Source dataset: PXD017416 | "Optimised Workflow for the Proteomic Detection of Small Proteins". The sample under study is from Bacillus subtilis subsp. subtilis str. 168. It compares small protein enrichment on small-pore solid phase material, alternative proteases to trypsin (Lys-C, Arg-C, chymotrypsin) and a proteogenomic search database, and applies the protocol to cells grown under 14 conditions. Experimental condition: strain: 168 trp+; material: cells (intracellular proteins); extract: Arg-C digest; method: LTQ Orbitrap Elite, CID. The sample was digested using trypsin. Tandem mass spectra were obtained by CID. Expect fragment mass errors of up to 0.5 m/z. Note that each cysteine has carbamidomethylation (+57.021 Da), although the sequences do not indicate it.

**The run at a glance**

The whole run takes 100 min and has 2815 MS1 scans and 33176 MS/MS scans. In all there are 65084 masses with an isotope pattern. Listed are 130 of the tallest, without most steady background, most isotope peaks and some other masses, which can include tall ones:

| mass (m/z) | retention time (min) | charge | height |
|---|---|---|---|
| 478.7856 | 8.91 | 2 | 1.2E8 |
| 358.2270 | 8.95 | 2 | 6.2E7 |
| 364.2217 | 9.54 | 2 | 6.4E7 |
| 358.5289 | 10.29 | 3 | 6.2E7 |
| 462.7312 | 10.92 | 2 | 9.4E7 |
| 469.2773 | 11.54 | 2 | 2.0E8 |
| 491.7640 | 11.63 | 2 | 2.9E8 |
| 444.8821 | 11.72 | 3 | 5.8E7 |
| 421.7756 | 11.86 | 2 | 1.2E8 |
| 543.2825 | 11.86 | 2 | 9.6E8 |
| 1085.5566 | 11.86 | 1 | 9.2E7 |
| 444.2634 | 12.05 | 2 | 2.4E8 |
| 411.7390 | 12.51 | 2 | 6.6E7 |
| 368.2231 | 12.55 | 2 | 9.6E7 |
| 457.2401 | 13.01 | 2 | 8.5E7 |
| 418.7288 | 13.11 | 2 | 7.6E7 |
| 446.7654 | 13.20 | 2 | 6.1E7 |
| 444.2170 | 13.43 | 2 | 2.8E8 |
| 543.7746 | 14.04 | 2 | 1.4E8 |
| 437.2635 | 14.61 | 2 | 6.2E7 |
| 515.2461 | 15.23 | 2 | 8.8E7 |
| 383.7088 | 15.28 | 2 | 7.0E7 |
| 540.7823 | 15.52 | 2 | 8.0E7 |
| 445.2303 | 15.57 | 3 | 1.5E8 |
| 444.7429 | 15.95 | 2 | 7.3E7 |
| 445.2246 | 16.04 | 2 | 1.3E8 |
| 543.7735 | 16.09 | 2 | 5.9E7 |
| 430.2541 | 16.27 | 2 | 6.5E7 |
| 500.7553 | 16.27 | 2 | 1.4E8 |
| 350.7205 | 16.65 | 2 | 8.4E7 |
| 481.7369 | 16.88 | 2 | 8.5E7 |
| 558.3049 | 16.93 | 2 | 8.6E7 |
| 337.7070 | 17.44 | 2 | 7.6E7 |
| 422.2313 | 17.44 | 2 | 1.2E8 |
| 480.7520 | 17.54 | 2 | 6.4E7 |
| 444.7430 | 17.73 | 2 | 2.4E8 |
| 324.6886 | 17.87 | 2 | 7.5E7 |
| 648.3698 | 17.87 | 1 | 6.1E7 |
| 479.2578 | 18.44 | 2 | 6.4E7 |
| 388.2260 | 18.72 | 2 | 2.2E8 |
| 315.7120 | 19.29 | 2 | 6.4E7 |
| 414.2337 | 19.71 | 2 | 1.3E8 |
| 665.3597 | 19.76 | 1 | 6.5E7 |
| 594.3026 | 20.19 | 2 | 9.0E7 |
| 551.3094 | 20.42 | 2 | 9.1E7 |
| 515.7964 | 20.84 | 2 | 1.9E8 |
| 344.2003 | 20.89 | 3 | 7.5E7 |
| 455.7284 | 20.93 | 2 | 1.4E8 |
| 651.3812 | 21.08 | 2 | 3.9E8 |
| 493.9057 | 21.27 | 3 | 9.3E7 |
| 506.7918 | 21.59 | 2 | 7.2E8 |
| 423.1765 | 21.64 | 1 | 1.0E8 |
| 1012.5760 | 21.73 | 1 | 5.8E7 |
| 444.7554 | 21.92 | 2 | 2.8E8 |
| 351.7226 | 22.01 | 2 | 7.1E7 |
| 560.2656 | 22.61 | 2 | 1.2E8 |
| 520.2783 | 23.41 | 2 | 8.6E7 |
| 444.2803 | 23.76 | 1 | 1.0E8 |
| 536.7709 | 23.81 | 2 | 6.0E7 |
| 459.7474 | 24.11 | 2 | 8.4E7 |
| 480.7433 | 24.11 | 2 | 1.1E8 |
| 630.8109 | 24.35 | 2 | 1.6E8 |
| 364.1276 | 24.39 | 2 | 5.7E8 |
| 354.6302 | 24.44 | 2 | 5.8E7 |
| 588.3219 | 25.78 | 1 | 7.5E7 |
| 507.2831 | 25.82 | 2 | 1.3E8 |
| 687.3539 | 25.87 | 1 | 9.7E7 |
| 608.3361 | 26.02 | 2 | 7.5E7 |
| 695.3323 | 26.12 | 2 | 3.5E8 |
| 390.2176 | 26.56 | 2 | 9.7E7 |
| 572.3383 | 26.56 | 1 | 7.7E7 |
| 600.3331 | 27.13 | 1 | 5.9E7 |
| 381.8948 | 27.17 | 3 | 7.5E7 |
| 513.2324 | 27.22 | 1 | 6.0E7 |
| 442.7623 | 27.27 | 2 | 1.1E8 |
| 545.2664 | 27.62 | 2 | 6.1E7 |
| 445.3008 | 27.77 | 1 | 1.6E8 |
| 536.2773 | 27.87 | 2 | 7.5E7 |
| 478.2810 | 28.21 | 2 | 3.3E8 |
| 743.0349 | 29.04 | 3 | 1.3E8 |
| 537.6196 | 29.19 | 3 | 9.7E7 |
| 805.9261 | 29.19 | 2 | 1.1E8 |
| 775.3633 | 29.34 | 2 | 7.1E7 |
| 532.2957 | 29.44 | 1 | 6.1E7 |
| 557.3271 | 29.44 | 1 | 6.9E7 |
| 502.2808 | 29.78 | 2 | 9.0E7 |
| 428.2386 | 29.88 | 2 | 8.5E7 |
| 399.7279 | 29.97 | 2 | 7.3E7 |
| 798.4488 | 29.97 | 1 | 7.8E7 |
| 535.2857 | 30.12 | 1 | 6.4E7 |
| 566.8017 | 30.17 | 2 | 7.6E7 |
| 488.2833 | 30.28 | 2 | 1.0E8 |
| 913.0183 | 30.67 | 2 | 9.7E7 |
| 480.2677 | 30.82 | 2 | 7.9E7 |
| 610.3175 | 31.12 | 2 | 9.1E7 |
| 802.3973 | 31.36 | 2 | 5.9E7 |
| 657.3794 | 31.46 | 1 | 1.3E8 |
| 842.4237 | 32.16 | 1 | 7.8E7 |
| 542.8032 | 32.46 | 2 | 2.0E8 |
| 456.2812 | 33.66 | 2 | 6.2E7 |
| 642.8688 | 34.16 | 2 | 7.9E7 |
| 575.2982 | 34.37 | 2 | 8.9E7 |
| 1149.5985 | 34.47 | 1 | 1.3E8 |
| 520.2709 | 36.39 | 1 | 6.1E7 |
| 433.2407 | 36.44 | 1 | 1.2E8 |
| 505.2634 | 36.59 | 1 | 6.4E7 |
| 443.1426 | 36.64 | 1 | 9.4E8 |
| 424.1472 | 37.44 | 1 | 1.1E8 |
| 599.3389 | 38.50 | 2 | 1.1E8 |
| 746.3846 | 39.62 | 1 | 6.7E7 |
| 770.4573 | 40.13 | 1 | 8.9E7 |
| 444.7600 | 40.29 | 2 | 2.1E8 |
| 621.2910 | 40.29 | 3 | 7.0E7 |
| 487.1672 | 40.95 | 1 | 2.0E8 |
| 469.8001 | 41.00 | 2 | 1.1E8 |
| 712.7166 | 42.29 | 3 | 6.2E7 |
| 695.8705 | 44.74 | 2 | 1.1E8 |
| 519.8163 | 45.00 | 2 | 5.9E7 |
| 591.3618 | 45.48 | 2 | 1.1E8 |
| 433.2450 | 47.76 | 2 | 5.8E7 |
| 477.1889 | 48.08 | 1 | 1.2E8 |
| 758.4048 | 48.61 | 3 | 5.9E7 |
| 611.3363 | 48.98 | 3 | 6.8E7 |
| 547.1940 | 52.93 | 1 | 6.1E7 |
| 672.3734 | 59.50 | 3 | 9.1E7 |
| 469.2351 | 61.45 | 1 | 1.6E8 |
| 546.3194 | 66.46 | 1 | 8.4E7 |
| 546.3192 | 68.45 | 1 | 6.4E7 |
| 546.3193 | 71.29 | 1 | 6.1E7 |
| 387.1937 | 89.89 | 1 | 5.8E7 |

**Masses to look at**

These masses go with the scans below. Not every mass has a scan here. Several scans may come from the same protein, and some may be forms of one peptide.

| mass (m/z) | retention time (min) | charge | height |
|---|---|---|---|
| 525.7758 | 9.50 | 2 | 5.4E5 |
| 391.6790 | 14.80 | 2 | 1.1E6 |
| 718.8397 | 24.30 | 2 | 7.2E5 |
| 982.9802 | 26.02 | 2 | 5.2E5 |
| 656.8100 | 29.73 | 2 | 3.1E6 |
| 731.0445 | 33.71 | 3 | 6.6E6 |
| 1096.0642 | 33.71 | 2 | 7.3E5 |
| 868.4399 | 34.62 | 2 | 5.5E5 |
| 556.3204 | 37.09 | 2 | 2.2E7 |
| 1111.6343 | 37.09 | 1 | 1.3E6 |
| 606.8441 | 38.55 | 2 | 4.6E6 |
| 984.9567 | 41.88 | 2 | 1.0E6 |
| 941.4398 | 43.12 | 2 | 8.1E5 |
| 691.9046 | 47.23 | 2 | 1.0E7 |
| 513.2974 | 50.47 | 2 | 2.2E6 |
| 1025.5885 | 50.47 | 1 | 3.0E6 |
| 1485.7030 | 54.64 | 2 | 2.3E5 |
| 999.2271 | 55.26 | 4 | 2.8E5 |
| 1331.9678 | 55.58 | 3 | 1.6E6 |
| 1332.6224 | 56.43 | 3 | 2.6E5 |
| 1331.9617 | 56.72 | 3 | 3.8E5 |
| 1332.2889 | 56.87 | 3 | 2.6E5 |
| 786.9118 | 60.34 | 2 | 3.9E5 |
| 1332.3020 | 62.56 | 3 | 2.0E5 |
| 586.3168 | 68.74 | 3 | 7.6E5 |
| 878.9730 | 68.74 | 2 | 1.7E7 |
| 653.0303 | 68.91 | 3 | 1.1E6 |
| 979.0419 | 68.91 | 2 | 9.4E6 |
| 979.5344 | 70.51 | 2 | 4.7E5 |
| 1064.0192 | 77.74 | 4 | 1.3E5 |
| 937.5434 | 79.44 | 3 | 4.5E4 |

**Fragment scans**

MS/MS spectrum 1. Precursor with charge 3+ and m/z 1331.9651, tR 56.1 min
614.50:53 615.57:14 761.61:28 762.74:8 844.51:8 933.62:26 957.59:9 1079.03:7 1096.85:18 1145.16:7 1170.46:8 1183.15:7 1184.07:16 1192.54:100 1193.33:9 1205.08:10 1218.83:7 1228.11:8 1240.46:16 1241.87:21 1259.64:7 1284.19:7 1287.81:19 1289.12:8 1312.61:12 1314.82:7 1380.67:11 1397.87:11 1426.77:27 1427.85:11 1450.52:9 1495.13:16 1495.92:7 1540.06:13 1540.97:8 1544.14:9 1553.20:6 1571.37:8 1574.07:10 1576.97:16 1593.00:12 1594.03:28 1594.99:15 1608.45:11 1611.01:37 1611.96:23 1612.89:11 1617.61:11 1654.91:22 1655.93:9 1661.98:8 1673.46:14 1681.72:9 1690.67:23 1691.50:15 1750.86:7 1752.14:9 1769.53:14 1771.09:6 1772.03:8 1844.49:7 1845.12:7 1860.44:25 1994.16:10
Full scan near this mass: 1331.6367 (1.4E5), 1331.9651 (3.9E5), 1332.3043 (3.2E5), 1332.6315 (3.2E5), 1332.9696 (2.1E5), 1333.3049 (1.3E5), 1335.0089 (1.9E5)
Top hit: Q(deam)FPEEYTKNLFNVPETSSNLDINSEYTAFPVENR - 40%; QFPEEYTKNLFNVPETSSNLDINSEYTAFPVENR picked at isotope +1 - 20%; QFPEEYTKNLFN(deam)VPETSSNLDINSEYTAFPVENR - 10%; QFPEEYTKNLFNVPETSSN(deam)LDINSEYTAFPVENR - 5%
Protein: Global transcriptional regulator CodY (codY, P39779), if the peptide is right
Annotated peaks (best match): y5 at 614.50, y5 iso1 at 615.57, y6 at 761.61, y6 iso1 at 762.74, y8 at 933.62, y19²⁺ at 1079.03, y21-H2O²⁺ at 1183.15, y21²⁺ at 1192.54, b21²⁺ at 1228.11, y22²⁺ at 1241.87, y33³⁺ at 1289.12, y12 at 1426.77, y12 iso1 at 1427.85, b28-H2O²⁺ at 1608.45, b28²⁺ at 1617.61, y14 at 1654.91, y14 iso1 at 1655.93, b32-H2O²⁺ at 1844.49

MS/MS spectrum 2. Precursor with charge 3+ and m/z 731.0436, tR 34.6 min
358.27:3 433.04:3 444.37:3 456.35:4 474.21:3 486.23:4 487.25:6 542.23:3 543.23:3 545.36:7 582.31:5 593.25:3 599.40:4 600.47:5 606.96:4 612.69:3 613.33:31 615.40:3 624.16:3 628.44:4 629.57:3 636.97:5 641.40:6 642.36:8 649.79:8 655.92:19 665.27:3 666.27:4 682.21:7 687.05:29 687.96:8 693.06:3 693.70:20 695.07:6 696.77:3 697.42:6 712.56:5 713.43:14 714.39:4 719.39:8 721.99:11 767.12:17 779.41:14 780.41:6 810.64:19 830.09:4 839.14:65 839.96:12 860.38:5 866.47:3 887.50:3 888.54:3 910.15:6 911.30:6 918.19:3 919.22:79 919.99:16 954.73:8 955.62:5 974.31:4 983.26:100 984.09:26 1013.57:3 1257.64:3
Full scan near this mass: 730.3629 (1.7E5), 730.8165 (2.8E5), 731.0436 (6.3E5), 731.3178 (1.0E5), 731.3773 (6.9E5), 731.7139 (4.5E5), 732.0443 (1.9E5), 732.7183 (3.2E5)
Top hit: LLGACGSCPSSTITLKAGIER - 99%
Protein: Putative nitrogen fixation protein YutI (yutI, O32119)
Annotated peaks: y4-H2O at 456.35, y4 at 474.21, y5 at 545.36, y17³⁺ at 613.33, b7-H2O at 641.40, y19-H2O³⁺ at 649.79, y19³⁺ at 655.92, y13²⁺ at 687.05, y20³⁺ at 693.70, y14²⁺ at 767.12, y15²⁺ at 810.64, y16²⁺ at 839.14, y8 at 887.50, y17²⁺ at 919.22, y18²⁺ at 954.73, y19²⁺ at 983.26

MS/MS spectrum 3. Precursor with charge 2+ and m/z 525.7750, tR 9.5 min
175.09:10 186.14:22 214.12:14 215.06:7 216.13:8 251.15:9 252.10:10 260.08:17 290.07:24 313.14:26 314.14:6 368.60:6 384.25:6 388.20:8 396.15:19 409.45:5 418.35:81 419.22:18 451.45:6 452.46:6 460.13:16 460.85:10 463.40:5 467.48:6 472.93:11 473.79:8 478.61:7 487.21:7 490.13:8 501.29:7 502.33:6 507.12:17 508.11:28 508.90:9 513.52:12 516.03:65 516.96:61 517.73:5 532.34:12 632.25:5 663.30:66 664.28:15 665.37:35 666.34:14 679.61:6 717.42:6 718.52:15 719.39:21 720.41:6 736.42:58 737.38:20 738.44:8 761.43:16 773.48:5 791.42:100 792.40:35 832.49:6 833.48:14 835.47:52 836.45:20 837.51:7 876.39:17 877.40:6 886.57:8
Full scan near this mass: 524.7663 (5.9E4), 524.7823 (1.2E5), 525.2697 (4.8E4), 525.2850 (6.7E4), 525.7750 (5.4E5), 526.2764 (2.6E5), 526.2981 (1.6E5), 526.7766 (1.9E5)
Top hit: MKKMLEDR - 99%
Protein: Global transcriptional regulator CodY (codY, P39779)
Annotated peaks: y1 at 175.09, b2 at 260.08, y2 at 290.07, b3 at 388.20, y6²⁺ at 396.15, y3 at 419.22, b4-H2O at 501.29, y4 at 532.34, b5 at 632.25, y5 at 663.30, y5 iso1 at 664.28, b6 at 761.43, y6-H2O at 773.48, y6 at 791.42, y6 iso1 at 792.40, b7 at 876.39, b7 iso1 at 877.40

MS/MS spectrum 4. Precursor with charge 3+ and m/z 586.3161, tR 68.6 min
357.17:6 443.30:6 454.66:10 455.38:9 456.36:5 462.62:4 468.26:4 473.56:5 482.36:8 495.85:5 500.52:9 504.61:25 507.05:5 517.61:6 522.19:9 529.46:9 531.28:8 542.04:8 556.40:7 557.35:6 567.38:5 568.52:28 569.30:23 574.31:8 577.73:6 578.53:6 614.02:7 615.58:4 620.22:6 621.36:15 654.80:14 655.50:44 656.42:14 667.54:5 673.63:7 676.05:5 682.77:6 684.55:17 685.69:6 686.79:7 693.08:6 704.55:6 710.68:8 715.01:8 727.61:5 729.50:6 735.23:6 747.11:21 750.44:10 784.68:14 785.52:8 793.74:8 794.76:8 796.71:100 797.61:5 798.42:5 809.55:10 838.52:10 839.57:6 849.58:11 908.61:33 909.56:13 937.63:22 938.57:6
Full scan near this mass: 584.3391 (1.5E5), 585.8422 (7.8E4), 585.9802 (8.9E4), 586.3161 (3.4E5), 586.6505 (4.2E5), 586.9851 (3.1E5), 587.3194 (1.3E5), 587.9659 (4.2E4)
Top hit: ALLEEVPGVVEVEQVF - 90%
Protein: Putative nitrogen fixation protein YutI (yutI, O32119)
Annotated peaks: b10²⁺ at 504.61, b5 at 556.40, y5 at 621.36, b6 at 655.50, b6 iso1 at 656.42, b14²⁺ at 747.11, y6 at 750.44, b15²⁺ at 796.71, b8 at 809.55, y7 at 849.58, b9 at 908.61, b9 iso1 at 909.56

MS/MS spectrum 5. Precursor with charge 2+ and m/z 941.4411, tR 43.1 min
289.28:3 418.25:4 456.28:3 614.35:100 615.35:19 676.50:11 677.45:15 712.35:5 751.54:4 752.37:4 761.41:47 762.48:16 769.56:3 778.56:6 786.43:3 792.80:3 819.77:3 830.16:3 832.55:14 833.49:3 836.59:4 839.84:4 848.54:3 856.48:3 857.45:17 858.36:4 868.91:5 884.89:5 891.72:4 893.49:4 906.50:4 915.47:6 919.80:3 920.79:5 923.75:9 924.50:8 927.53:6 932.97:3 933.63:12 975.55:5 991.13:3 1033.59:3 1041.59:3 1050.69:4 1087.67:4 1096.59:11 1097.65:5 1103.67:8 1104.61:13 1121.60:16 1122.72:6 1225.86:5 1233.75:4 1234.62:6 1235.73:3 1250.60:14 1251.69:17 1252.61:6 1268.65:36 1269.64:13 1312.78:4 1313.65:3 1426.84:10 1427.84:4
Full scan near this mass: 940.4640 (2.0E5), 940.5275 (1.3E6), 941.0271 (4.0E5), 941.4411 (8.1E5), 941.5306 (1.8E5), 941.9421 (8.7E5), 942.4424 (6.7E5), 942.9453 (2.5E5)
Top hit: NLDINSEYTAFPVENR - 90%
Protein: Global transcriptional regulator CodY (codY, P39779)
Annotated peaks: y2 at 289.28, y3 at 418.25, b4 at 456.28, y5 at 614.35, y5 iso1 at 615.35, y6 at 761.41, y6 iso1 at 762.48, b7 at 786.43, y7 at 832.55, y7 iso1 at 833.49, y8-H2O at 915.47, y8 at 933.63, b9-NH3 at 1033.59, b9 at 1050.69, y9 at 1096.59, y9 iso1 at 1097.65, b10-H2O at 1103.67, b10-NH3 at 1104.61, b10 at 1121.60, b10 iso1 at 1122.72, b11-H2O at 1250.60, b11-NH3 at 1251.69, b11-NH3 iso1 at 1252.61, b11 at 1268.65, b11 iso1 at 1269.64, y11 at 1312.78, y11 iso1 at 1313.65, y12 at 1426.84, y12 iso1 at 1427.84

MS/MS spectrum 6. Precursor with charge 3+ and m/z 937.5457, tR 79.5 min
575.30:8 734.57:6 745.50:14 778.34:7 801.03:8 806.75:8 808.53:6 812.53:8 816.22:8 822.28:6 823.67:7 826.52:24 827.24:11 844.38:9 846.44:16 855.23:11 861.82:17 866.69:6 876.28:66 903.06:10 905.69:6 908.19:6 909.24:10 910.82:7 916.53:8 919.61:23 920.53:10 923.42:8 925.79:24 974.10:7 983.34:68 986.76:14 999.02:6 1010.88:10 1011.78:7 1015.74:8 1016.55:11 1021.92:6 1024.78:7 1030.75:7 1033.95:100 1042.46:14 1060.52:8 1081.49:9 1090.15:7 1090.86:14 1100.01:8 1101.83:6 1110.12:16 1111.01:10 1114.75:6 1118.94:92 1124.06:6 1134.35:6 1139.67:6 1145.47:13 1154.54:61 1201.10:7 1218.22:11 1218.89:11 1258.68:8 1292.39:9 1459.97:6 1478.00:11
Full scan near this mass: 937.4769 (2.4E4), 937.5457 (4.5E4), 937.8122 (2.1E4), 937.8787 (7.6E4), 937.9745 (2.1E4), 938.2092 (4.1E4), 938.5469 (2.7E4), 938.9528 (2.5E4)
Top hit: DLFQAGLTTIVPIIGGGERLGTLILSR - 90%
Protein: Global transcriptional regulator CodY (codY, P39779)
Annotated peaks: b5 at 575.30, b7 at 745.50, y16²⁺ at 826.52, b8 at 846.44, y25³⁺ at 861.82, y17²⁺ at 876.28, y19-H2O²⁺ at 974.10, y19²⁺ at 983.34, y20-H2O²⁺ at 1024.78, y20²⁺ at 1033.95, b10-H2O at 1042.46, b10 at 1060.52, y21²⁺ at 1090.15, y22²⁺ at 1118.94, y10-H2O at 1139.67, y23²⁺ at 1154.54, y24²⁺ at 1218.22, b24²⁺ at 1218.89

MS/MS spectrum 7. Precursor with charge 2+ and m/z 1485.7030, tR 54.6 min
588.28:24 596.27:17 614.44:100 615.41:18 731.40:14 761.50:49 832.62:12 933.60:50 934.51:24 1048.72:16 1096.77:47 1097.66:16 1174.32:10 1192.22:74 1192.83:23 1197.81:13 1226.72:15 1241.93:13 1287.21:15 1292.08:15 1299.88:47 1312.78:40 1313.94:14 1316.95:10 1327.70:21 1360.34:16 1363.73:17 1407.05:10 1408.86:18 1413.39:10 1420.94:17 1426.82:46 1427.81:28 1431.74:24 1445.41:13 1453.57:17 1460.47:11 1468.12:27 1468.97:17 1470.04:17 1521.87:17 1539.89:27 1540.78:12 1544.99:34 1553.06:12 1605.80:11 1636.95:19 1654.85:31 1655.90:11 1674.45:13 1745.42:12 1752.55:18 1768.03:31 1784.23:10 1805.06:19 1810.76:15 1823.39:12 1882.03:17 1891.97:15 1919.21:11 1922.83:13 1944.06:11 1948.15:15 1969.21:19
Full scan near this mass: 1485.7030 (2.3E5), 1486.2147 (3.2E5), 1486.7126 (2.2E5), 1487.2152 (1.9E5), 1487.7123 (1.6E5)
Relative to scan 5, the neutral mass is about 1088.52 Da heavier. Shared peaks include scan 5's y5, y6, y7, y8, y9, y11 and y12. Shifted by that mass: scan 5's b4 to 1544.99 (b14 here).
Top hit: NLFNVPETSSNLDINSEYTAFPVENR - 99%
Protein: Global transcriptional regulator CodY (codY, P39779)
Annotated peaks: y5 at 614.44, y5 iso1 at 615.41, y6 at 761.50, y7 at 832.62, y8 at 933.60, y8 iso1 at 934.51, y9 at 1096.77, y9 iso1 at 1097.66, y21²⁺ at 1192.22, y22²⁺ at 1241.93, b12-NH3 at 1299.88, y11 at 1312.78, y11 iso1 at 1313.94, y12-H2O at 1408.86, y12 at 1426.82, y12 iso1 at 1427.81, b13 at 1431.74, y13-H2O at 1521.87, y13 at 1539.89, y13 iso1 at 1540.78, b14 at 1544.99, y14-H2O at 1636.95, y14 at 1654.85, y14 iso1 at 1655.90, y15 at 1768.03, y16 at 1882.03, y17 at 1969.21

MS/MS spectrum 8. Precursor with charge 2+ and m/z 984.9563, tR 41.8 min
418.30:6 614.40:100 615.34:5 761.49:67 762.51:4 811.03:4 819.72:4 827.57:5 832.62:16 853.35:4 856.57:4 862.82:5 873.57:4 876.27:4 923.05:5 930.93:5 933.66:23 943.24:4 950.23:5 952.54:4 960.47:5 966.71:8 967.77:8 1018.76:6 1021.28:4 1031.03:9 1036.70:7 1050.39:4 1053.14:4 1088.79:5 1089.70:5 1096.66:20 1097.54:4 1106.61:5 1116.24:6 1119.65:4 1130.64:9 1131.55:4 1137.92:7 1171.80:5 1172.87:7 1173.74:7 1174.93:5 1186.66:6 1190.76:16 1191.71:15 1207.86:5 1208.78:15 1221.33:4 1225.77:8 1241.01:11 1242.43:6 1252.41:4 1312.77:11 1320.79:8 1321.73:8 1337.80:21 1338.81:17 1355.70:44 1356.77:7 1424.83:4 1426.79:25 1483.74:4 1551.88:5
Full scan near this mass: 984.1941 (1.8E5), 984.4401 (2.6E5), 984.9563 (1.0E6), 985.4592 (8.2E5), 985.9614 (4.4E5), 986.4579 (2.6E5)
Against scan 5, the neutral mass is about 87.03 Da heavier. Shared peaks include that scan's y3, y5, y6, y7, y8, y9, y11 and y12. Moved by the same mass: that scan's b7 to 873.57 (b8 here), b10 to 1208.78 (b11 here), b11 to 1355.70 (b12 here).
Top hit: SNLDINSEYTAFPVENR - 90%
Protein: Global transcriptional regulator CodY (codY, P39779)
Annotated peaks: y3 at 418.30, y5 at 614.40, y5 iso1 at 615.34, y6 at 761.49, y6 iso1 at 762.51, y7 at 832.62, b8-NH3 at 856.57, b8 at 873.57, y8 at 933.66, b9 at 1036.70, y9 at 1096.66, y9 iso1 at 1097.54, b10-H2O at 1119.65, b11-H2O at 1190.76, b11-H2O iso1 at 1191.71, b11 at 1208.78, y10 at 1225.77, y11 at 1312.77, b12-H2O at 1337.80, b12-H2O iso1 at 1338.81, b12 at 1355.70, b12 iso1 at 1356.77, a13 at 1424.83, y12 at 1426.79, b14 at 1551.88

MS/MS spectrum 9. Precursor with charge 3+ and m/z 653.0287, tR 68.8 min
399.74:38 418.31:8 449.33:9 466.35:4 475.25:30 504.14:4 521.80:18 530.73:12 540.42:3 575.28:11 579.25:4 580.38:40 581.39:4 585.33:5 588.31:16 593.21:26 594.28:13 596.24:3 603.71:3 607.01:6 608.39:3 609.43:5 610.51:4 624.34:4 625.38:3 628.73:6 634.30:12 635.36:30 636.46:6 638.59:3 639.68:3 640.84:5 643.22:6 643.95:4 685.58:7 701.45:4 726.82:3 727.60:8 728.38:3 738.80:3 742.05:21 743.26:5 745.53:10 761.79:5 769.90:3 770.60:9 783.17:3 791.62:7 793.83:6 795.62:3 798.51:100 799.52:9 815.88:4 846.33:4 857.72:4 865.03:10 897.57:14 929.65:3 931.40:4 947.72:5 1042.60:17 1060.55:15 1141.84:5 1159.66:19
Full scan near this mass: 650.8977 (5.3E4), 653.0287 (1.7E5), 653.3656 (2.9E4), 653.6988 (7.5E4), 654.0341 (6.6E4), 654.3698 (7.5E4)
Against scan 6, the neutral mass is about 853.55 Da lighter. Recurring here: that scan's b5, b7 and b10. Moved by the same mass, divided by the ion's charge: scan 6's y16²⁺ to 399.74 (y8²⁺ here), y17²⁺ to 449.33 (y9²⁺ here), y20²⁺ to 607.01 (y12²⁺ here), y24²⁺ to 791.62 (y16²⁺ here).
Top hit: DLFQAGLTTIVPIIGGGER - 99%
Protein: Global transcriptional regulator CodY (codY, P39779)
Annotated peaks: y8²⁺ at 399.74, y4 at 418.31, y9²⁺ at 449.33, y5 at 475.25, b10-H2O²⁺ at 521.80, b10²⁺ at 530.73, b5 at 575.28, b11²⁺ at 580.38, y6 at 588.31, y12²⁺ at 607.01, y7 at 701.45, b14²⁺ at 742.05, b7 at 745.53, b15²⁺ at 770.60, y16²⁺ at 791.62, y8 at 798.51, y8 iso1 at 799.52, y17²⁺ at 865.03, y9 at 897.57, b10-H2O at 1042.60, b10 at 1060.55, b11 at 1159.66

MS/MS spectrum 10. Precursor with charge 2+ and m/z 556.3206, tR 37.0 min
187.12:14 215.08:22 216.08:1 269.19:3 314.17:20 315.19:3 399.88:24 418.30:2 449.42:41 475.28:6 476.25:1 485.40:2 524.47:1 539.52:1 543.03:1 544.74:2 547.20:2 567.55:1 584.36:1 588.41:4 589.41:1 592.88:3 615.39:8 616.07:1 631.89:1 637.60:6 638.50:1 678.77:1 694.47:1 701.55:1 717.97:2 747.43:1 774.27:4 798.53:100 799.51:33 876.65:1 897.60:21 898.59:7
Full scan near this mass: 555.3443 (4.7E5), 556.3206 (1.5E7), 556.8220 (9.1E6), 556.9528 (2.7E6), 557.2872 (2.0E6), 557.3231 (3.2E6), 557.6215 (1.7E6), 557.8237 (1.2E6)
Relative to scan 9, the neutral mass is about 845.44 Da lighter. The peaks in common include scan 9's y4, y5, y6, y8, y8²⁺, y9 and y9²⁺. Shifted by that mass: scan 9's b10 to 215.08 (b2 here), b11 to 314.17 (b3 here).
Top hit: TIVPIIGGGER - 90%
Protein: Global transcriptional regulator CodY (codY, P39779)
Annotated peaks: a2 at 187.12, b2 at 215.08, b3 at 314.17, y8²⁺ at 399.88, y4 at 418.30, y9²⁺ at 449.42, y5 at 475.28, y5 iso1 at 476.25, y6 at 588.41, y6 iso1 at 589.41, b6 at 637.60, b6 iso1 at 638.50, y8 at 798.53, y8 iso1 at 799.51, y9 at 897.60, y9 iso1 at 898.59

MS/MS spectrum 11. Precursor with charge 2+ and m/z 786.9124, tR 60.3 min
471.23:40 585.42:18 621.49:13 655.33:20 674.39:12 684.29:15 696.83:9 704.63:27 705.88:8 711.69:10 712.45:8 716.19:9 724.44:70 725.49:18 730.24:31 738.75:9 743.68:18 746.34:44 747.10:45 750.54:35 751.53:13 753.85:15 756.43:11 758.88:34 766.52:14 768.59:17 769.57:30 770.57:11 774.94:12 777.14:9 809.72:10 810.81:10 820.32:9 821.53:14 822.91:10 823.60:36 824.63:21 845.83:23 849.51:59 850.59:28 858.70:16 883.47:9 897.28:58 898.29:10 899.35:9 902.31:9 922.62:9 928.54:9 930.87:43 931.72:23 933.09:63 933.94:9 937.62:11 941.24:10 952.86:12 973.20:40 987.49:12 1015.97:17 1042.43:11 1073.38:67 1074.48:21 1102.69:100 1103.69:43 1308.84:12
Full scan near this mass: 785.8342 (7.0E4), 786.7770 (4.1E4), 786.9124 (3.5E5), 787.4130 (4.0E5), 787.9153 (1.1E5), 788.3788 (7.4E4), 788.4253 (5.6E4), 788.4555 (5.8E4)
Top hit: LEEVPGVVEVEQVF - 50%
Protein: Putative nitrogen fixation protein YutI (yutI, O32119), if the peptide is right
Annotated peaks: b4 at 471.23, y5 at 621.49, b7 at 724.44, b7 iso1 at 725.49, y6 at 750.54, y6 iso1 at 751.53, b8 at 823.60, b8 iso1 at 824.63, y7 at 849.51, y7 iso1 at 850.59, y10 at 1102.69, y10 iso1 at 1103.69, b12 at 1308.84

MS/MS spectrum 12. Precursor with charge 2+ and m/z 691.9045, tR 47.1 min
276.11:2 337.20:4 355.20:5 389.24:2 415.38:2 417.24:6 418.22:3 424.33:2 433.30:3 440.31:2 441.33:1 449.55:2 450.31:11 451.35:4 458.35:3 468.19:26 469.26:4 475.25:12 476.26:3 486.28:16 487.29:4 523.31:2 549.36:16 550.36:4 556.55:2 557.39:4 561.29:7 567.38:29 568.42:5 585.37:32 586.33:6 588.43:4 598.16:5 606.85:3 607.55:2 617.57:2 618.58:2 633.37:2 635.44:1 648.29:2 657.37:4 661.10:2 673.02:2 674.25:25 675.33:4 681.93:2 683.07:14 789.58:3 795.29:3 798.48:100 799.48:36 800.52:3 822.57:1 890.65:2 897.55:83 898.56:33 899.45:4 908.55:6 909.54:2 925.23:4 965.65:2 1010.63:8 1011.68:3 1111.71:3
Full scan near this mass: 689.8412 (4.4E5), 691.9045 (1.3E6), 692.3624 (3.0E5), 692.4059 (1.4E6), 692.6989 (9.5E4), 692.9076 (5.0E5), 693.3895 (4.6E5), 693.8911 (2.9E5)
Compared with scan 10, this peptide measures about 271.17 Da heavier. Recurring here: that scan's y4, y5, y6, y8 and y9. Shifted by that mass: scan 10's b2 to 486.28 (b5 here), b3 to 585.37 (b6 here), b6 to 908.55 (b9 here).
Top hit: GLTTIVPIIGGGER - 99%
Protein: Global transcriptional regulator CodY (codY, P39779)
Annotated peaks: b4-H2O at 355.20, y4 at 418.22, a5 at 458.35, b5-H2O at 468.19, y5 at 475.25, y5 iso1 at 476.26, b5 at 486.28, b5 iso1 at 487.29, a6 at 557.39, b6-H2O at 567.38, b6-H2O iso1 at 568.42, b6 at 585.37, b6 iso1 at 586.33, y6 at 588.43, y12²⁺ at 606.85, precursor-H2O²⁺ at 683.07, y8 at 798.48, y8 iso1 at 799.48, b9-H2O at 890.65, y9 at 897.55, y9 iso1 at 898.56, b9 at 908.55, b9 iso1 at 909.54, b10 at 965.65, y10 at 1010.63, y10 iso1 at 1011.68, y11 at 1111.71

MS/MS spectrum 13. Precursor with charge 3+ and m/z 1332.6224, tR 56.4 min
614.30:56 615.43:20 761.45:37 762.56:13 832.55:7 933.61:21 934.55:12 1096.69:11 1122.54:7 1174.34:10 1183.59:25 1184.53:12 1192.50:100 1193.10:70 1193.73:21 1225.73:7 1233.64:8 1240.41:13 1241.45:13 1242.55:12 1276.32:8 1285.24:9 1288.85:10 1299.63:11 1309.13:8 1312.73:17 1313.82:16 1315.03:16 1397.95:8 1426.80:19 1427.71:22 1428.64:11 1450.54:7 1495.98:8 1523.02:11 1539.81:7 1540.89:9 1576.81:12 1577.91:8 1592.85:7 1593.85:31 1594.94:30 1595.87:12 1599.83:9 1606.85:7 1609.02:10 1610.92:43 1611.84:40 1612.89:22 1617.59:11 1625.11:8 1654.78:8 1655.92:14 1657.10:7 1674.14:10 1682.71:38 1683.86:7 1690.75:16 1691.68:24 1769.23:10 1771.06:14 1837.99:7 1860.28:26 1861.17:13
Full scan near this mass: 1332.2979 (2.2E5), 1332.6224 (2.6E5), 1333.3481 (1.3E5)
Top hit: QFPEEYTKN(deam)LFNVPETSSNLDINSEYTAFPVENR picked at isotope +2 - 30%; QFPEEYTKNLFNVPETSSN(deam)LDINSEYTAFPVENR picked at isotope +2 - 20%; QFPEEYTKNLFN(deam)VPETSSNLDINSEYTAFPVENR picked at isotope +2 - 20%; QFPEEYTKNLFNVPETSSNLDIN(deam)SEYTAFPVENR picked at isotope +2 - 15%
Protein: Global transcriptional regulator CodY (codY, P39779)
Annotated peaks (best match): y5 or b5-NH3 at 614.30, y6 at 761.45, y6 iso1 at 762.56, y7 at 832.55, y8 at 933.61, y8 iso1 at 934.55, y9 at 1096.69, y21²⁺ at 1192.50, y10 at 1225.73, b10-H2O at 1233.64, y32³⁺ at 1240.41, y11 at 1312.73, y11 iso1 at 1313.82, y12 at 1426.80, y13 at 1539.81, b13-H2O at 1593.85, b13-H2O iso1 at 1594.94, b28²⁺ at 1617.59, y14 at 1654.78, y29²⁺ at 1682.71, b29²⁺ or b14-H2O at 1690.75, b15 at 1837.99, y32²⁺ at 1860.28

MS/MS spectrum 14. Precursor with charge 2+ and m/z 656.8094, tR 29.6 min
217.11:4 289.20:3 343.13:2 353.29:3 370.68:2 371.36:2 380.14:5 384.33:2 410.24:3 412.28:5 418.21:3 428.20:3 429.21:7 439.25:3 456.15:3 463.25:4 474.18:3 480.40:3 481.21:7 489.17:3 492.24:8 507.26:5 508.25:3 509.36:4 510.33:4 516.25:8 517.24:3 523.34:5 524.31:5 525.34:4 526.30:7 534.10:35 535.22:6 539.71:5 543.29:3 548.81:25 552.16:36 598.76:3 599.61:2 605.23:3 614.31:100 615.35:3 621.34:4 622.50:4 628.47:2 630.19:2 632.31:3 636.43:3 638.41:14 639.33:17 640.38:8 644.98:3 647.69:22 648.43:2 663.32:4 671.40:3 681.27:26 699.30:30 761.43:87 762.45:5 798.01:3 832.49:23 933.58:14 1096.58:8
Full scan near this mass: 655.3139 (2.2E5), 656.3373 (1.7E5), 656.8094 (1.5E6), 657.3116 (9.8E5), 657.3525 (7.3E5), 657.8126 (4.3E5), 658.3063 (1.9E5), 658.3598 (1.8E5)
Against scan 5, this peptide measures about 569.26 Da lighter. Recurring here: that scan's y2, y3, y5, y6, y7, y8 and y9. Shifted by that mass: scan 5's b7 to 217.11 (b2 here), b9 to 481.21 (b4 here), b10 to 552.16 (b5 here), b11 to 699.30 (b6 here).
Top hit: SEYTAFPVENR - 99%
Protein: Global transcriptional regulator CodY (codY, P39779)
Annotated peaks: b2 at 217.11, y2 at 289.20, b3 at 380.14, y3 at 418.21, b4-H2O at 463.25, b4 at 481.21, y9²⁺ at 548.81, b5 at 552.16, y5 at 614.31, y5 iso1 at 615.35, precursor-H2O²⁺ at 647.69, b6-H2O at 681.27, b6 at 699.30, y6 at 761.43, y6 iso1 at 762.45, y7 at 832.49, y8 at 933.58, y9 at 1096.58

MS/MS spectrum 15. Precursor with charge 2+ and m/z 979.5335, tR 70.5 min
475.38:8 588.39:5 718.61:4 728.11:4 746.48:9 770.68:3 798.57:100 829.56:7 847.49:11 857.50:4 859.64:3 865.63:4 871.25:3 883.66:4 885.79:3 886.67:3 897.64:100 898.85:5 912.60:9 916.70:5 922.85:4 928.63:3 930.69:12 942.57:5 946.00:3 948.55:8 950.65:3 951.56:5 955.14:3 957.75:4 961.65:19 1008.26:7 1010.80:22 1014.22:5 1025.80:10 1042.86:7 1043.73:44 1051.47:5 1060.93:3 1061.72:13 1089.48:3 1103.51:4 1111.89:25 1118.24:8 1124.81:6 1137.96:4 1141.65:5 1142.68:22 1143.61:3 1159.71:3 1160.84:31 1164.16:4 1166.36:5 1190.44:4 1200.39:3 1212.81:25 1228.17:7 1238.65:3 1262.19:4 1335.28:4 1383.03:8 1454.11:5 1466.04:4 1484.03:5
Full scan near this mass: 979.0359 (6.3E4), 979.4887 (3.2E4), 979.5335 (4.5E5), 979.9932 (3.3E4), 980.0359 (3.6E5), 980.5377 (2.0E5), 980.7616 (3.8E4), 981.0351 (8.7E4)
Compared with scan 9, this peptide measures about 0.99 Da heavier. The peaks in common include that scan's y5, y6, y8 and y9.
Top hit: DLFQ(deam)AGLTTIVPIIGGGER - 95%
Protein: Global transcriptional regulator CodY (codY, P39779)
Annotated peaks: y5 at 475.38, y6 at 588.39, b7 at 746.48, y8 at 798.57, b8-H2O at 829.56, b8 at 847.49, y17²⁺ at 865.63, y9 at 897.64, b9-H2O at 930.69, b9 at 948.55, y10 at 1010.80, b10-H2O at 1043.73, b10 at 1061.72, y11 at 1111.89, b11-H2O at 1142.68, b11-H2O iso1 at 1143.61, b11 at 1160.84, y12 at 1212.81, y14 at 1383.03, y15 at 1454.11, b14-H2O at 1466.04, b14 at 1484.03

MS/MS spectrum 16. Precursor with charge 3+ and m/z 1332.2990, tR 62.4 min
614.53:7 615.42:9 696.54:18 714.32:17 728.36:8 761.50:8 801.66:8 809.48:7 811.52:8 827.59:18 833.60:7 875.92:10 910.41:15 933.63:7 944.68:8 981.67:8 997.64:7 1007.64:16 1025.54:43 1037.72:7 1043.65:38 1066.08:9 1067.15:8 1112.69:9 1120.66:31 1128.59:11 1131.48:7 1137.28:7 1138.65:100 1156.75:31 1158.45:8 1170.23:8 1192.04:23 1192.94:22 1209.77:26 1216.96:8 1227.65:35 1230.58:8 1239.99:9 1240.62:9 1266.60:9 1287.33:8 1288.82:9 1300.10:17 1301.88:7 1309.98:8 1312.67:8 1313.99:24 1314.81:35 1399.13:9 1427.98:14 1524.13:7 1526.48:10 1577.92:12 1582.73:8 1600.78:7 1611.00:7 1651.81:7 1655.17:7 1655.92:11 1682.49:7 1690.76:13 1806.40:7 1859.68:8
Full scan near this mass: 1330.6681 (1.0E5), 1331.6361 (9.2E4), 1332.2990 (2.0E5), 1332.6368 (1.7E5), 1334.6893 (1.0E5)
Top hit: QFPEEYTKNLFNVPETSSNLDIN(deam)SEYTAFPVENR picked at isotope +1 - 85%
Protein: Global transcriptional regulator CodY (codY, P39779)
Annotated peaks: y12²⁺ at 714.32, y6 at 761.50, y8 at 933.63, b20²⁺ at 1170.23, b21²⁺ at 1227.65, y32³⁺ at 1240.62, y11 at 1312.67, a13 at 1582.73, y28²⁺ at 1600.78, b13 at 1611.00, y14 at 1655.92, b29²⁺ or b14-NH3 at 1690.76

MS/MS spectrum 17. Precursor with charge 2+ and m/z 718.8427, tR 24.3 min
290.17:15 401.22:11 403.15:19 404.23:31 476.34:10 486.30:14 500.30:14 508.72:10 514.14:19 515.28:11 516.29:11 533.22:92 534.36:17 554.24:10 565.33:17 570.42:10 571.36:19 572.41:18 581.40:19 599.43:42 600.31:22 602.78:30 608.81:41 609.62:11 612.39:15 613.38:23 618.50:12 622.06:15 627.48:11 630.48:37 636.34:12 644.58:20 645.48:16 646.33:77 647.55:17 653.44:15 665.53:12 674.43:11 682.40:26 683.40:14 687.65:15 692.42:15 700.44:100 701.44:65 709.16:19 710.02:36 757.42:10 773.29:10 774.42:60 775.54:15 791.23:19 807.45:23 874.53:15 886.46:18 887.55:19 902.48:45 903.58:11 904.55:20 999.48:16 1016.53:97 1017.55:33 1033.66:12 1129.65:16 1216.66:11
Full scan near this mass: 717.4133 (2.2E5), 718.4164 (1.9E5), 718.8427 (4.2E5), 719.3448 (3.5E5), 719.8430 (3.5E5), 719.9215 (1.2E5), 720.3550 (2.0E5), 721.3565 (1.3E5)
Top hit: GYSINQQIENDR - 99%
Protein: Global transcriptional regulator CodY (codY, P39779)
Annotated peaks: y2 or b3-H2O at 290.17, b4-H2O at 403.15, y3 at 404.23, y4-NH3 at 516.29, y4 at 533.22, y4 iso1 at 534.36, y9²⁺ at 565.33, y10²⁺ at 608.81, y5 at 646.33, precursor-H2O²⁺ at 710.02, y6-NH3 at 757.42, y6 at 774.42, y6 iso1 at 775.54, b8-H2O at 886.46, b8-NH3 at 887.55, y7 at 902.48, y7 iso1 at 903.58, b8 at 904.55, y8-NH3 at 999.48, y8 at 1016.53, y8 iso1 at 1017.55, b9 at 1033.66, y9 at 1129.65, y10 at 1216.66

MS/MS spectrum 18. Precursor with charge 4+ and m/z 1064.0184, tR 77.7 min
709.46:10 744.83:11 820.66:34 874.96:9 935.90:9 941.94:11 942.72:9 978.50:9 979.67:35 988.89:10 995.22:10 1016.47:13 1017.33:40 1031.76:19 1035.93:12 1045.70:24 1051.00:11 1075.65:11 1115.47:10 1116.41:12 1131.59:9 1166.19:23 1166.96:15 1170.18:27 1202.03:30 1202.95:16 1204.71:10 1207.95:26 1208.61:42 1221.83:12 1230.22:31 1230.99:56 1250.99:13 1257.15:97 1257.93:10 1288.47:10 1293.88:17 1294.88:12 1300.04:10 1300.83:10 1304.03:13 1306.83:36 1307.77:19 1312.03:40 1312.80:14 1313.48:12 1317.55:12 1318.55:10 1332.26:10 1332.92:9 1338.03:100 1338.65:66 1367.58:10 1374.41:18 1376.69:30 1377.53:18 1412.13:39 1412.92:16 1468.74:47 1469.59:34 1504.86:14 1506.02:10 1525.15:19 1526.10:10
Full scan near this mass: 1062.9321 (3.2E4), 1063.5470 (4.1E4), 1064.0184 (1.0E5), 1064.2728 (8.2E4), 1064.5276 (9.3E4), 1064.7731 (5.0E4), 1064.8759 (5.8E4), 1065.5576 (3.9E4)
Top hit: none found

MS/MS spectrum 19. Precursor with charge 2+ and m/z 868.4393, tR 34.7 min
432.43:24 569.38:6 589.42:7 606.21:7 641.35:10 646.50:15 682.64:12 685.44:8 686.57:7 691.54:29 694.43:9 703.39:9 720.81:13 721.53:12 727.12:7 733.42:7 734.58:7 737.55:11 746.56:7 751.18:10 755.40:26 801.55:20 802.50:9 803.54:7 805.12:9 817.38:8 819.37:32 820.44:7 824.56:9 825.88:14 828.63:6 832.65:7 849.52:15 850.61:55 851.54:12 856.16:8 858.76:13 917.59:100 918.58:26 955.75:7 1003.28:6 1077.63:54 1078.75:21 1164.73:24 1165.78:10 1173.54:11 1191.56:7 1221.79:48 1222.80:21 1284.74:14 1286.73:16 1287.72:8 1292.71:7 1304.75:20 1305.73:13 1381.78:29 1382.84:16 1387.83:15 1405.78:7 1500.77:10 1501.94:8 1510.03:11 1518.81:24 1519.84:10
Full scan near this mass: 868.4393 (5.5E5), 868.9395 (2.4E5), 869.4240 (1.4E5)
Against scan 2, this peptide measures about 455.24 Da lighter. Shifted by that mass, divided by the ion's charge: scan 2's y8 to 432.43 (y4 here), y17²⁺ to 691.54 (y13²⁺ here), y18²⁺ to 727.12 (y14²⁺ here), y19²⁺ to 755.40 (y15²⁺ here).
Top hit: LLGACGSCPSSTITLKA - 99%
Protein: Putative nitrogen fixation protein YutI (yutI, O32119)
Annotated peaks: y4 at 432.43, b7-H2O at 641.35, y6 at 646.50, y13²⁺ at 691.54, y14²⁺ at 727.12, y7 at 733.42, y15-H2O²⁺ at 746.56, y15²⁺ at 755.40, b8 at 819.37, b8 iso1 at 820.44, y9 at 917.59, y9 iso1 at 918.58, y10 at 1077.63, y10 iso1 at 1078.75, y11 at 1164.73, y11 iso1 at 1165.78, b12-H2O at 1173.54, b12 at 1191.56, y12 at 1221.79, y12 iso1 at 1222.80, b13-H2O at 1286.73, b13-H2O iso1 at 1287.72, b13 at 1304.75, b13 iso1 at 1305.73, y13 at 1381.78, y13 iso1 at 1382.84, b14-H2O at 1387.83, b14 at 1405.78, b15-H2O at 1500.77, b15-H2O iso1 at 1501.94, b15 at 1518.81, b15 iso1 at 1519.84

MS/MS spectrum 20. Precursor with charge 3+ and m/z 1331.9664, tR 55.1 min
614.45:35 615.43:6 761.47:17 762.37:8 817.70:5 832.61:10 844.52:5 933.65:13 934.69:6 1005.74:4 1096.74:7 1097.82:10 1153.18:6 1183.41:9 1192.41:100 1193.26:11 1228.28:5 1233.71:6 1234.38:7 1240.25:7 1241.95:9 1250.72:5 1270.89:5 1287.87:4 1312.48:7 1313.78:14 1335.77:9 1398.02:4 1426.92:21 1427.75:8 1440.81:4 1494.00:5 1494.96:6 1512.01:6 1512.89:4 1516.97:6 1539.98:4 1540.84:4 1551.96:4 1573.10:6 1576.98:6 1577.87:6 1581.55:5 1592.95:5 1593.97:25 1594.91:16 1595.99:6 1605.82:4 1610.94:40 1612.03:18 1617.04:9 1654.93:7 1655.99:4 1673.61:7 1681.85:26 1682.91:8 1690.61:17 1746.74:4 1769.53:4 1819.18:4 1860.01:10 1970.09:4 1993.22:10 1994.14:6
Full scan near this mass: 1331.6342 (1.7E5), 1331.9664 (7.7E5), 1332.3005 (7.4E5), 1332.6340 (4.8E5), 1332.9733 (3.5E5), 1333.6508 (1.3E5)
Top hit: QFPEEYTKNLFNVPETSSN(deam)LDINSEYTAFPVENR - 35%; QFPEEYTKNLFNVPETSSNLDIN(deam)SEYTAFPVENR - 20%; QFPEEYTKNLFNVPETSSNLDINSEYTAFPVENR picked at isotope +1 - 10%; QFPEEYTKNLFN(deam)VPETSSNLDINSEYTAFPVENR - 10%
Either deamidation, or the instrument picked a heavier isotope.
Protein: Global transcriptional regulator CodY (codY, P39779), if the peptide is right
Annotated peaks (best match): y5 at 614.45, y5 iso1 at 615.43, y6 at 761.47, y6 iso1 at 762.37, y7 at 832.61, y8 at 933.65, y8 iso1 at 934.69, y9 at 1096.74, y21²⁺ at 1192.41, b21²⁺ at 1228.28, y22²⁺ at 1241.95, b10 at 1250.72, y12 at 1426.92, y12 iso1 at 1427.75, b25-H2O²⁺ at 1440.81, y13 at 1539.98, y13 iso1 at 1540.84, b13-H2O at 1592.95, b13-NH3 at 1593.97, b13-NH3 iso1 at 1594.91, b13 at 1610.94, b13 iso1 at 1612.03, y14 at 1654.93, y14 iso1 at 1655.99, y29-H2O²⁺ at 1673.61, y32²⁺ at 1860.01, y17 at 1970.09

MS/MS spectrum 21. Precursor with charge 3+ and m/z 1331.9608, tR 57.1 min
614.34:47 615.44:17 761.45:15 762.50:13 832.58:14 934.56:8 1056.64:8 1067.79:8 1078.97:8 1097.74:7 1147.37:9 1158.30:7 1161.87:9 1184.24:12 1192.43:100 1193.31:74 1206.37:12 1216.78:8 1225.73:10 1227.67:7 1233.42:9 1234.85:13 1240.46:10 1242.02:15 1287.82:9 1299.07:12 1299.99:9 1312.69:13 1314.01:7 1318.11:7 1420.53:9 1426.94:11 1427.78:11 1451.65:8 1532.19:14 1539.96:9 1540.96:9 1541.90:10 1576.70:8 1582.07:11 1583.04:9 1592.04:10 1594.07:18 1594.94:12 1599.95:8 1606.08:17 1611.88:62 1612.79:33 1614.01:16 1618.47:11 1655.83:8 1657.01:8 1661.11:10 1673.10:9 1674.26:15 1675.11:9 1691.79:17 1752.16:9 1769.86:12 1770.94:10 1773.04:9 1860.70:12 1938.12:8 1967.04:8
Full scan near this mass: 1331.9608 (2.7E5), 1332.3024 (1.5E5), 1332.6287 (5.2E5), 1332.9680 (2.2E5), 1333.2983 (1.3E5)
Top hit: QFPEEYTKNLFNVPETSSNLDIN(deam)SEYTAFPVENR - 40%; Q(deam)FPEEYTKNLFNVPETSSNLDINSEYTAFPVENR - 15%; QFPEEYTKNLFNVPETSSNLDINSEYTAFPVENR picked at isotope +1 - 10%; QFPEEYTKNLFN(deam)VPETSSNLDINSEYTAFPVENR - 5%
Protein: Global transcriptional regulator CodY (codY, P39779), if the peptide is right
Annotated peaks (best match): y5 at 614.34, y5 iso1 at 615.44, y6 at 761.45, y7 at 832.58, b18²⁺ at 1056.64, y28³⁺ at 1067.79, y21²⁺ at 1192.43, y10 at 1225.73, b21²⁺ at 1227.67, y32³⁺ at 1240.46, y22²⁺ at 1242.02, y23²⁺ at 1299.07, y11 at 1312.69, b27²⁺ at 1582.07, y28-H2O²⁺ at 1592.04, y14 at 1655.83, y14 iso1 at 1657.01, b16 at 1938.12

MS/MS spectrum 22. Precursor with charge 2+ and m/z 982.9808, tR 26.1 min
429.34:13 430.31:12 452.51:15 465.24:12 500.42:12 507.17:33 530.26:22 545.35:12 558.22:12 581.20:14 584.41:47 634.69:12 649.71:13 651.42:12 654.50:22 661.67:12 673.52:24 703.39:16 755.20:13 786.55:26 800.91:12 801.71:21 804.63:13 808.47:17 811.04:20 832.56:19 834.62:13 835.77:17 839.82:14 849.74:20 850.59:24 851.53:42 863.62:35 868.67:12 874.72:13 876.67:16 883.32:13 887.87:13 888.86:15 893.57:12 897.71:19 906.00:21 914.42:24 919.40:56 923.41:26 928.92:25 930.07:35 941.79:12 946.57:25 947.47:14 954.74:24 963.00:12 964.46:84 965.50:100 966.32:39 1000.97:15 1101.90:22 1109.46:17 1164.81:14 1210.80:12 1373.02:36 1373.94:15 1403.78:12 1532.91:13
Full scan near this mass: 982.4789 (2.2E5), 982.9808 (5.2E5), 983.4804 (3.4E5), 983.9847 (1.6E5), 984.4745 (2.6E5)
Against scan 2, this peptide measures about 226.16 Da lighter. Shared peaks include that scan's y5, y17²⁺ and y18²⁺.
Top hit: GACGSCPSSTITLKAGIER - 99%
Protein: Putative nitrogen fixation protein YutI (yutI, O32119)
Annotated peaks: y5 at 545.35, y6 at 673.52, y7 at 786.55, y17²⁺ at 919.40, y18²⁺ at 954.74, b10 at 965.50, b10 iso1 at 966.32, y9 at 1000.97, y10 at 1101.90, y13 at 1373.02, y13 iso1 at 1373.94, b14-NH3 at 1403.78, y14 at 1532.91

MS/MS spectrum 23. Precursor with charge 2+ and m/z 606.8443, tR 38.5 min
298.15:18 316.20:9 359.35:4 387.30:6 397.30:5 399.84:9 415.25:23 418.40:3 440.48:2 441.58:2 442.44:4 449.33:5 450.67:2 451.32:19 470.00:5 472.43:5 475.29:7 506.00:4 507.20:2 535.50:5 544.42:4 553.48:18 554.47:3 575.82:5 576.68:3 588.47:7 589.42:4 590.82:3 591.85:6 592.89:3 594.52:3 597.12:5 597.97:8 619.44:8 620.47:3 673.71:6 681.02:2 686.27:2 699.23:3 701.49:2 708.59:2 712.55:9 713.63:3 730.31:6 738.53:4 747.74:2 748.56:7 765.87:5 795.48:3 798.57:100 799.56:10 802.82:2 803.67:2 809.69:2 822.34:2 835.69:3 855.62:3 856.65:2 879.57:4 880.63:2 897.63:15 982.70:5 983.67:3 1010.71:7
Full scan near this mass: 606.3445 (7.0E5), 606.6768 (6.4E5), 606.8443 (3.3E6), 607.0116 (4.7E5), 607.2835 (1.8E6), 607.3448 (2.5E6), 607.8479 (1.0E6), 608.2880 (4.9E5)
Relative to scan 10, the neutral mass is about 101.05 Da heavier. The peaks in common include that scan's y4, y5, y6, y8, y8²⁺ and y9. Shifted by that mass: that scan's b2 to 316.20 (b3 here), b3 to 415.25 (b4 here), b6 to 738.53 (b7 here).
Top hit: TTIVPIIGGGER - 99%
Protein: Global transcriptional regulator CodY (codY, P39779)
Annotated peaks: b3-H2O at 298.15, b3 at 316.20, a4 at 387.30, b4-H2O at 397.30, y8²⁺ at 399.84, b4 at 415.25, y4 at 418.40, y5 at 475.29, y6 at 588.47, precursor-H2O²⁺ at 597.97, y7 at 701.49, b7 at 738.53, y8 at 798.57, y8 iso1 at 799.56, y9-H2O at 879.57, y9 at 897.63

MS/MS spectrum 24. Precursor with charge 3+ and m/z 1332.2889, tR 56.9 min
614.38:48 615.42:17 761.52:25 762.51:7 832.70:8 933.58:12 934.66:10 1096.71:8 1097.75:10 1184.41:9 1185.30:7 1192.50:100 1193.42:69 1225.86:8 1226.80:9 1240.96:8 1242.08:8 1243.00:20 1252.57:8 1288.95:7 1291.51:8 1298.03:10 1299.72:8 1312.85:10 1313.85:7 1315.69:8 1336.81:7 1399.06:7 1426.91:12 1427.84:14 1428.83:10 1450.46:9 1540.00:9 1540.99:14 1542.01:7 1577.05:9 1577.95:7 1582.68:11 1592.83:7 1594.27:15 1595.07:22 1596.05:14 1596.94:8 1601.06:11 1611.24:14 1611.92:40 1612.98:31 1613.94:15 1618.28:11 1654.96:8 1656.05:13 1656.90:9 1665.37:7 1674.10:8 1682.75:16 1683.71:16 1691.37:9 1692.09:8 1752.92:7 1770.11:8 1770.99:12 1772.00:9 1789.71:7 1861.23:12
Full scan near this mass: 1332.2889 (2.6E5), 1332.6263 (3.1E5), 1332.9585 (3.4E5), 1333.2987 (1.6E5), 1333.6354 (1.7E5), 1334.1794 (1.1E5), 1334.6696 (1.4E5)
Top hit: QFPEEYTKNLFN(deam)VPETSSNLDIN(deam)SEYTAFPVENR - 20%; QFPEEYTKN(deam)LFNVPETSSNLDIN(deam)SEYTAFPVENR - 20%; Q(deam)FPEEYTKNLFNVPETSSNLDIN(deam)SEYTAFPVENR - 10%; QFPEEYTKNLFN(deam)VPETSSN(deam)LDINSEYTAFPVENR - 10%
Same sequence; the site is what is uncertain.
Protein: Global transcriptional regulator CodY (codY, P39779), if the peptide is right
Annotated peaks (best match): y5 at 614.38, y5 iso1 at 615.42, y6 at 761.52, y6 iso1 at 762.51, y7 at 832.70, y8 at 933.58, y9 at 1096.71, y21²⁺ at 1192.50, y10 at 1225.86, y32³⁺ at 1240.96, y22²⁺ at 1242.08, y23²⁺ at 1299.72, y11 at 1312.85, y11 iso1 at 1313.85, y12 at 1427.84, y12 iso1 at 1428.83, b25²⁺ at 1450.46, y13 at 1540.99, y13 iso1 at 1542.01, b27²⁺ at 1582.68, b13 at 1611.92, b13 iso1 at 1612.98, y14 at 1656.05, y14 iso1 at 1656.90, y29-H2O²⁺ at 1674.10, b29²⁺ at 1691.37, b31²⁺ at 1789.71

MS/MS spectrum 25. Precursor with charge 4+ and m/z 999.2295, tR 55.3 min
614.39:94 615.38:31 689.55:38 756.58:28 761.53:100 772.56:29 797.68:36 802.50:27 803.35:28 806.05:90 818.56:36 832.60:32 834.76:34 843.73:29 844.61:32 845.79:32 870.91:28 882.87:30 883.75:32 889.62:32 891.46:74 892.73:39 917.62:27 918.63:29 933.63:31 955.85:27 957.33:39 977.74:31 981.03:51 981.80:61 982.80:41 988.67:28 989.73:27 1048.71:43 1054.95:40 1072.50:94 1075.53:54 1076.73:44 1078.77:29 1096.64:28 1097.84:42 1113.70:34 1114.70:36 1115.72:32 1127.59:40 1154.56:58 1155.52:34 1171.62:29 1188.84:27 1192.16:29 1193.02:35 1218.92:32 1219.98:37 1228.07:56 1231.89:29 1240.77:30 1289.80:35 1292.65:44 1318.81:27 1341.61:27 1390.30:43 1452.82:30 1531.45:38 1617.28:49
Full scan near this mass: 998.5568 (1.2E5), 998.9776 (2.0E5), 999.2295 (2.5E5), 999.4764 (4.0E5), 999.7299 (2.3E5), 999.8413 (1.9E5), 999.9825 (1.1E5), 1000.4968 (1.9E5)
Top hit: QFPEEYTKNLFNVPETSSNLDINSEYTAFPVENR picked at isotope +1 - 60%; Q(deam)FPEEYTKNLFNVPETSSNLDINSEYTAFPVENR - 10%; QFPEEYTKNLFNVPETSSN(deam)LDINSEYTAFPVENR - 5%
Protein: Global transcriptional regulator CodY (codY, P39779), if the peptide is right
Annotated peaks (best match): y5 at 614.39, y5 iso1 at 615.38, b12²⁺ at 756.58, y6 at 761.53, b13²⁺ at 806.05, y7 at 832.60, y8 at 933.63, y19²⁺ or y9-H2O at 1078.77, y9 at 1096.64, b19²⁺ at 1113.70, y21²⁺ at 1192.16, b21²⁺ at 1228.07, b23²⁺ at 1341.61

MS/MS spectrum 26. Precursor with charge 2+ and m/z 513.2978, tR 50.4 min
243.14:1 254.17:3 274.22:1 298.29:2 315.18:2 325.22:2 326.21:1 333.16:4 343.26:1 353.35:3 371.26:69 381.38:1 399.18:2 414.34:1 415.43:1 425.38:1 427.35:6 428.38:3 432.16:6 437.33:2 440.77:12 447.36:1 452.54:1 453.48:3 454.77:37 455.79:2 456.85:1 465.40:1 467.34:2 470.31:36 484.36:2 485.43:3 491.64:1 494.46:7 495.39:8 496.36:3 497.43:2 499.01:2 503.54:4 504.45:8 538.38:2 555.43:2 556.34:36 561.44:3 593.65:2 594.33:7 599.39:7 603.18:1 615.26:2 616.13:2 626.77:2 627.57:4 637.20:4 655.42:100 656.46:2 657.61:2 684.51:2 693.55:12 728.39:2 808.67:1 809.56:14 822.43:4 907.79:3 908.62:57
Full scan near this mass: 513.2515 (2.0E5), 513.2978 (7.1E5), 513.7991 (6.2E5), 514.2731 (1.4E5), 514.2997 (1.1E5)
Relative to scan 4, the neutral mass is about 731.35 Da lighter. Recurring here: scan 4's b5, b6, b8 and b9.
Top hit: ALLEEVPGVV - 99%
Protein: Putative nitrogen fixation protein YutI (yutI, O32119)
Annotated peaks: y4-H2O at 353.35, y4 at 371.26, b4 at 427.35, y5 at 470.31, precursor-H2O²⁺ at 504.45, b5 at 556.34, y6 at 599.39, b6 at 655.42, b6 iso1 at 656.46, b8 at 809.56, b9 at 908.62

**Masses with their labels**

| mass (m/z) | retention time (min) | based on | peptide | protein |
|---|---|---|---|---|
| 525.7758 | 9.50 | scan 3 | MKKMLEDR | codY |
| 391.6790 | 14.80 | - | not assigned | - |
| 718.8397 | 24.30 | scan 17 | GYSINQQIENDR | codY |
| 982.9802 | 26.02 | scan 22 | GACGSCPSSTITLKAGIER | yutI |
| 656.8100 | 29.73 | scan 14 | SEYTAFPVENR | codY |
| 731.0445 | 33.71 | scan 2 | LLGACGSCPSSTITLKAGIER | yutI |
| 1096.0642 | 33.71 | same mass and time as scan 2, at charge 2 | LLGACGSCPSSTITLKAGIER | yutI |
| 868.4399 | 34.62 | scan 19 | LLGACGSCPSSTITLKA | yutI |
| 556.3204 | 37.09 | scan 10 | TIVPIIGGGER | codY |
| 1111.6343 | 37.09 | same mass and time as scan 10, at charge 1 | TIVPIIGGGER | codY |
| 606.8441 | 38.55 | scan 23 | TTIVPIIGGGER | codY |
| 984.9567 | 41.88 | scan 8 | SNLDINSEYTAFPVENR | codY |
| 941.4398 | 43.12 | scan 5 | NLDINSEYTAFPVENR | codY |
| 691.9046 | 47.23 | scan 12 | GLTTIVPIIGGGER | codY |
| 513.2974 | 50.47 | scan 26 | ALLEEVPGVV | yutI |
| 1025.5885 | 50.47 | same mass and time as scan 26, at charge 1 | ALLEEVPGVV | yutI |
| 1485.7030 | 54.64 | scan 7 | NLFNVPETSSNLDINSEYTAFPVENR | codY |
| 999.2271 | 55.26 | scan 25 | QFPEEYTKNLFNVPETSSNLDINSEYTAFPVENR picked at isotope +1 (uncertain) | codY, if the peptide is right |
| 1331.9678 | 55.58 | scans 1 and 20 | Q(deam)FPEEYTKNLFNVPETSSNLDINSEYTAFPVENR (only a guess) | codY, if the peptide is right |
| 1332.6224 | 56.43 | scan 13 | QFPEEYTKN(deam)LFNVPETSSNLDINSEYTAFPVENR picked at isotope +2 (uncertain) | codY |
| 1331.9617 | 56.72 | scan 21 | QFPEEYTKNLFNVPETSSNLDIN(deam)SEYTAFPVENR (only a guess) | codY, if the peptide is right |
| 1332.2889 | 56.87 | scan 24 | QFPEEYTKNLFN(deam)VPETSSNLDIN(deam)SEYTAFPVENR (only a guess) | codY, if the peptide is right |
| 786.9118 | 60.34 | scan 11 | LEEVPGVVEVEQVF (only a guess) | yutI, if the peptide is right |
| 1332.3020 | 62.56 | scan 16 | QFPEEYTKNLFNVPETSSNLDIN(deam)SEYTAFPVENR picked at isotope +1 | codY |
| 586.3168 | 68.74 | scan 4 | ALLEEVPGVVEVEQVF | yutI |
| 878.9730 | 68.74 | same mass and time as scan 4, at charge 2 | ALLEEVPGVVEVEQVF | yutI |
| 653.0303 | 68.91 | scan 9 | DLFQAGLTTIVPIIGGGER | codY |
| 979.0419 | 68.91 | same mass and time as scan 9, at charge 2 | DLFQAGLTTIVPIIGGGER | codY |
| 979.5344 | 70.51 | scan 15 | DLFQ(deam)AGLTTIVPIIGGGER | codY |
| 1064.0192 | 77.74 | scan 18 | not assigned | - |
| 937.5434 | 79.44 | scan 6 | DLFQAGLTTIVPIIGGGERLGTLILSR | codY |

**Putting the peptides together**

- Scans 2, 4, 19, 22 and 26: 5 peptides of Putative nitrogen fixation protein YutI (yutI, O32119). These scans cover residues 75-111 of its 111 residues. Scan 11 may belong here too.
- Scans 3, 5, 6, 7, 8, 9, 10, 12, 13, 14, 15, 16, 17 and 23: 12 peptides of Global transcriptional regulator CodY (codY, P39779). These scans cover residues 50-130 of its 259 residues. Scans 1, 20, 21, 24 and 25 may belong here too.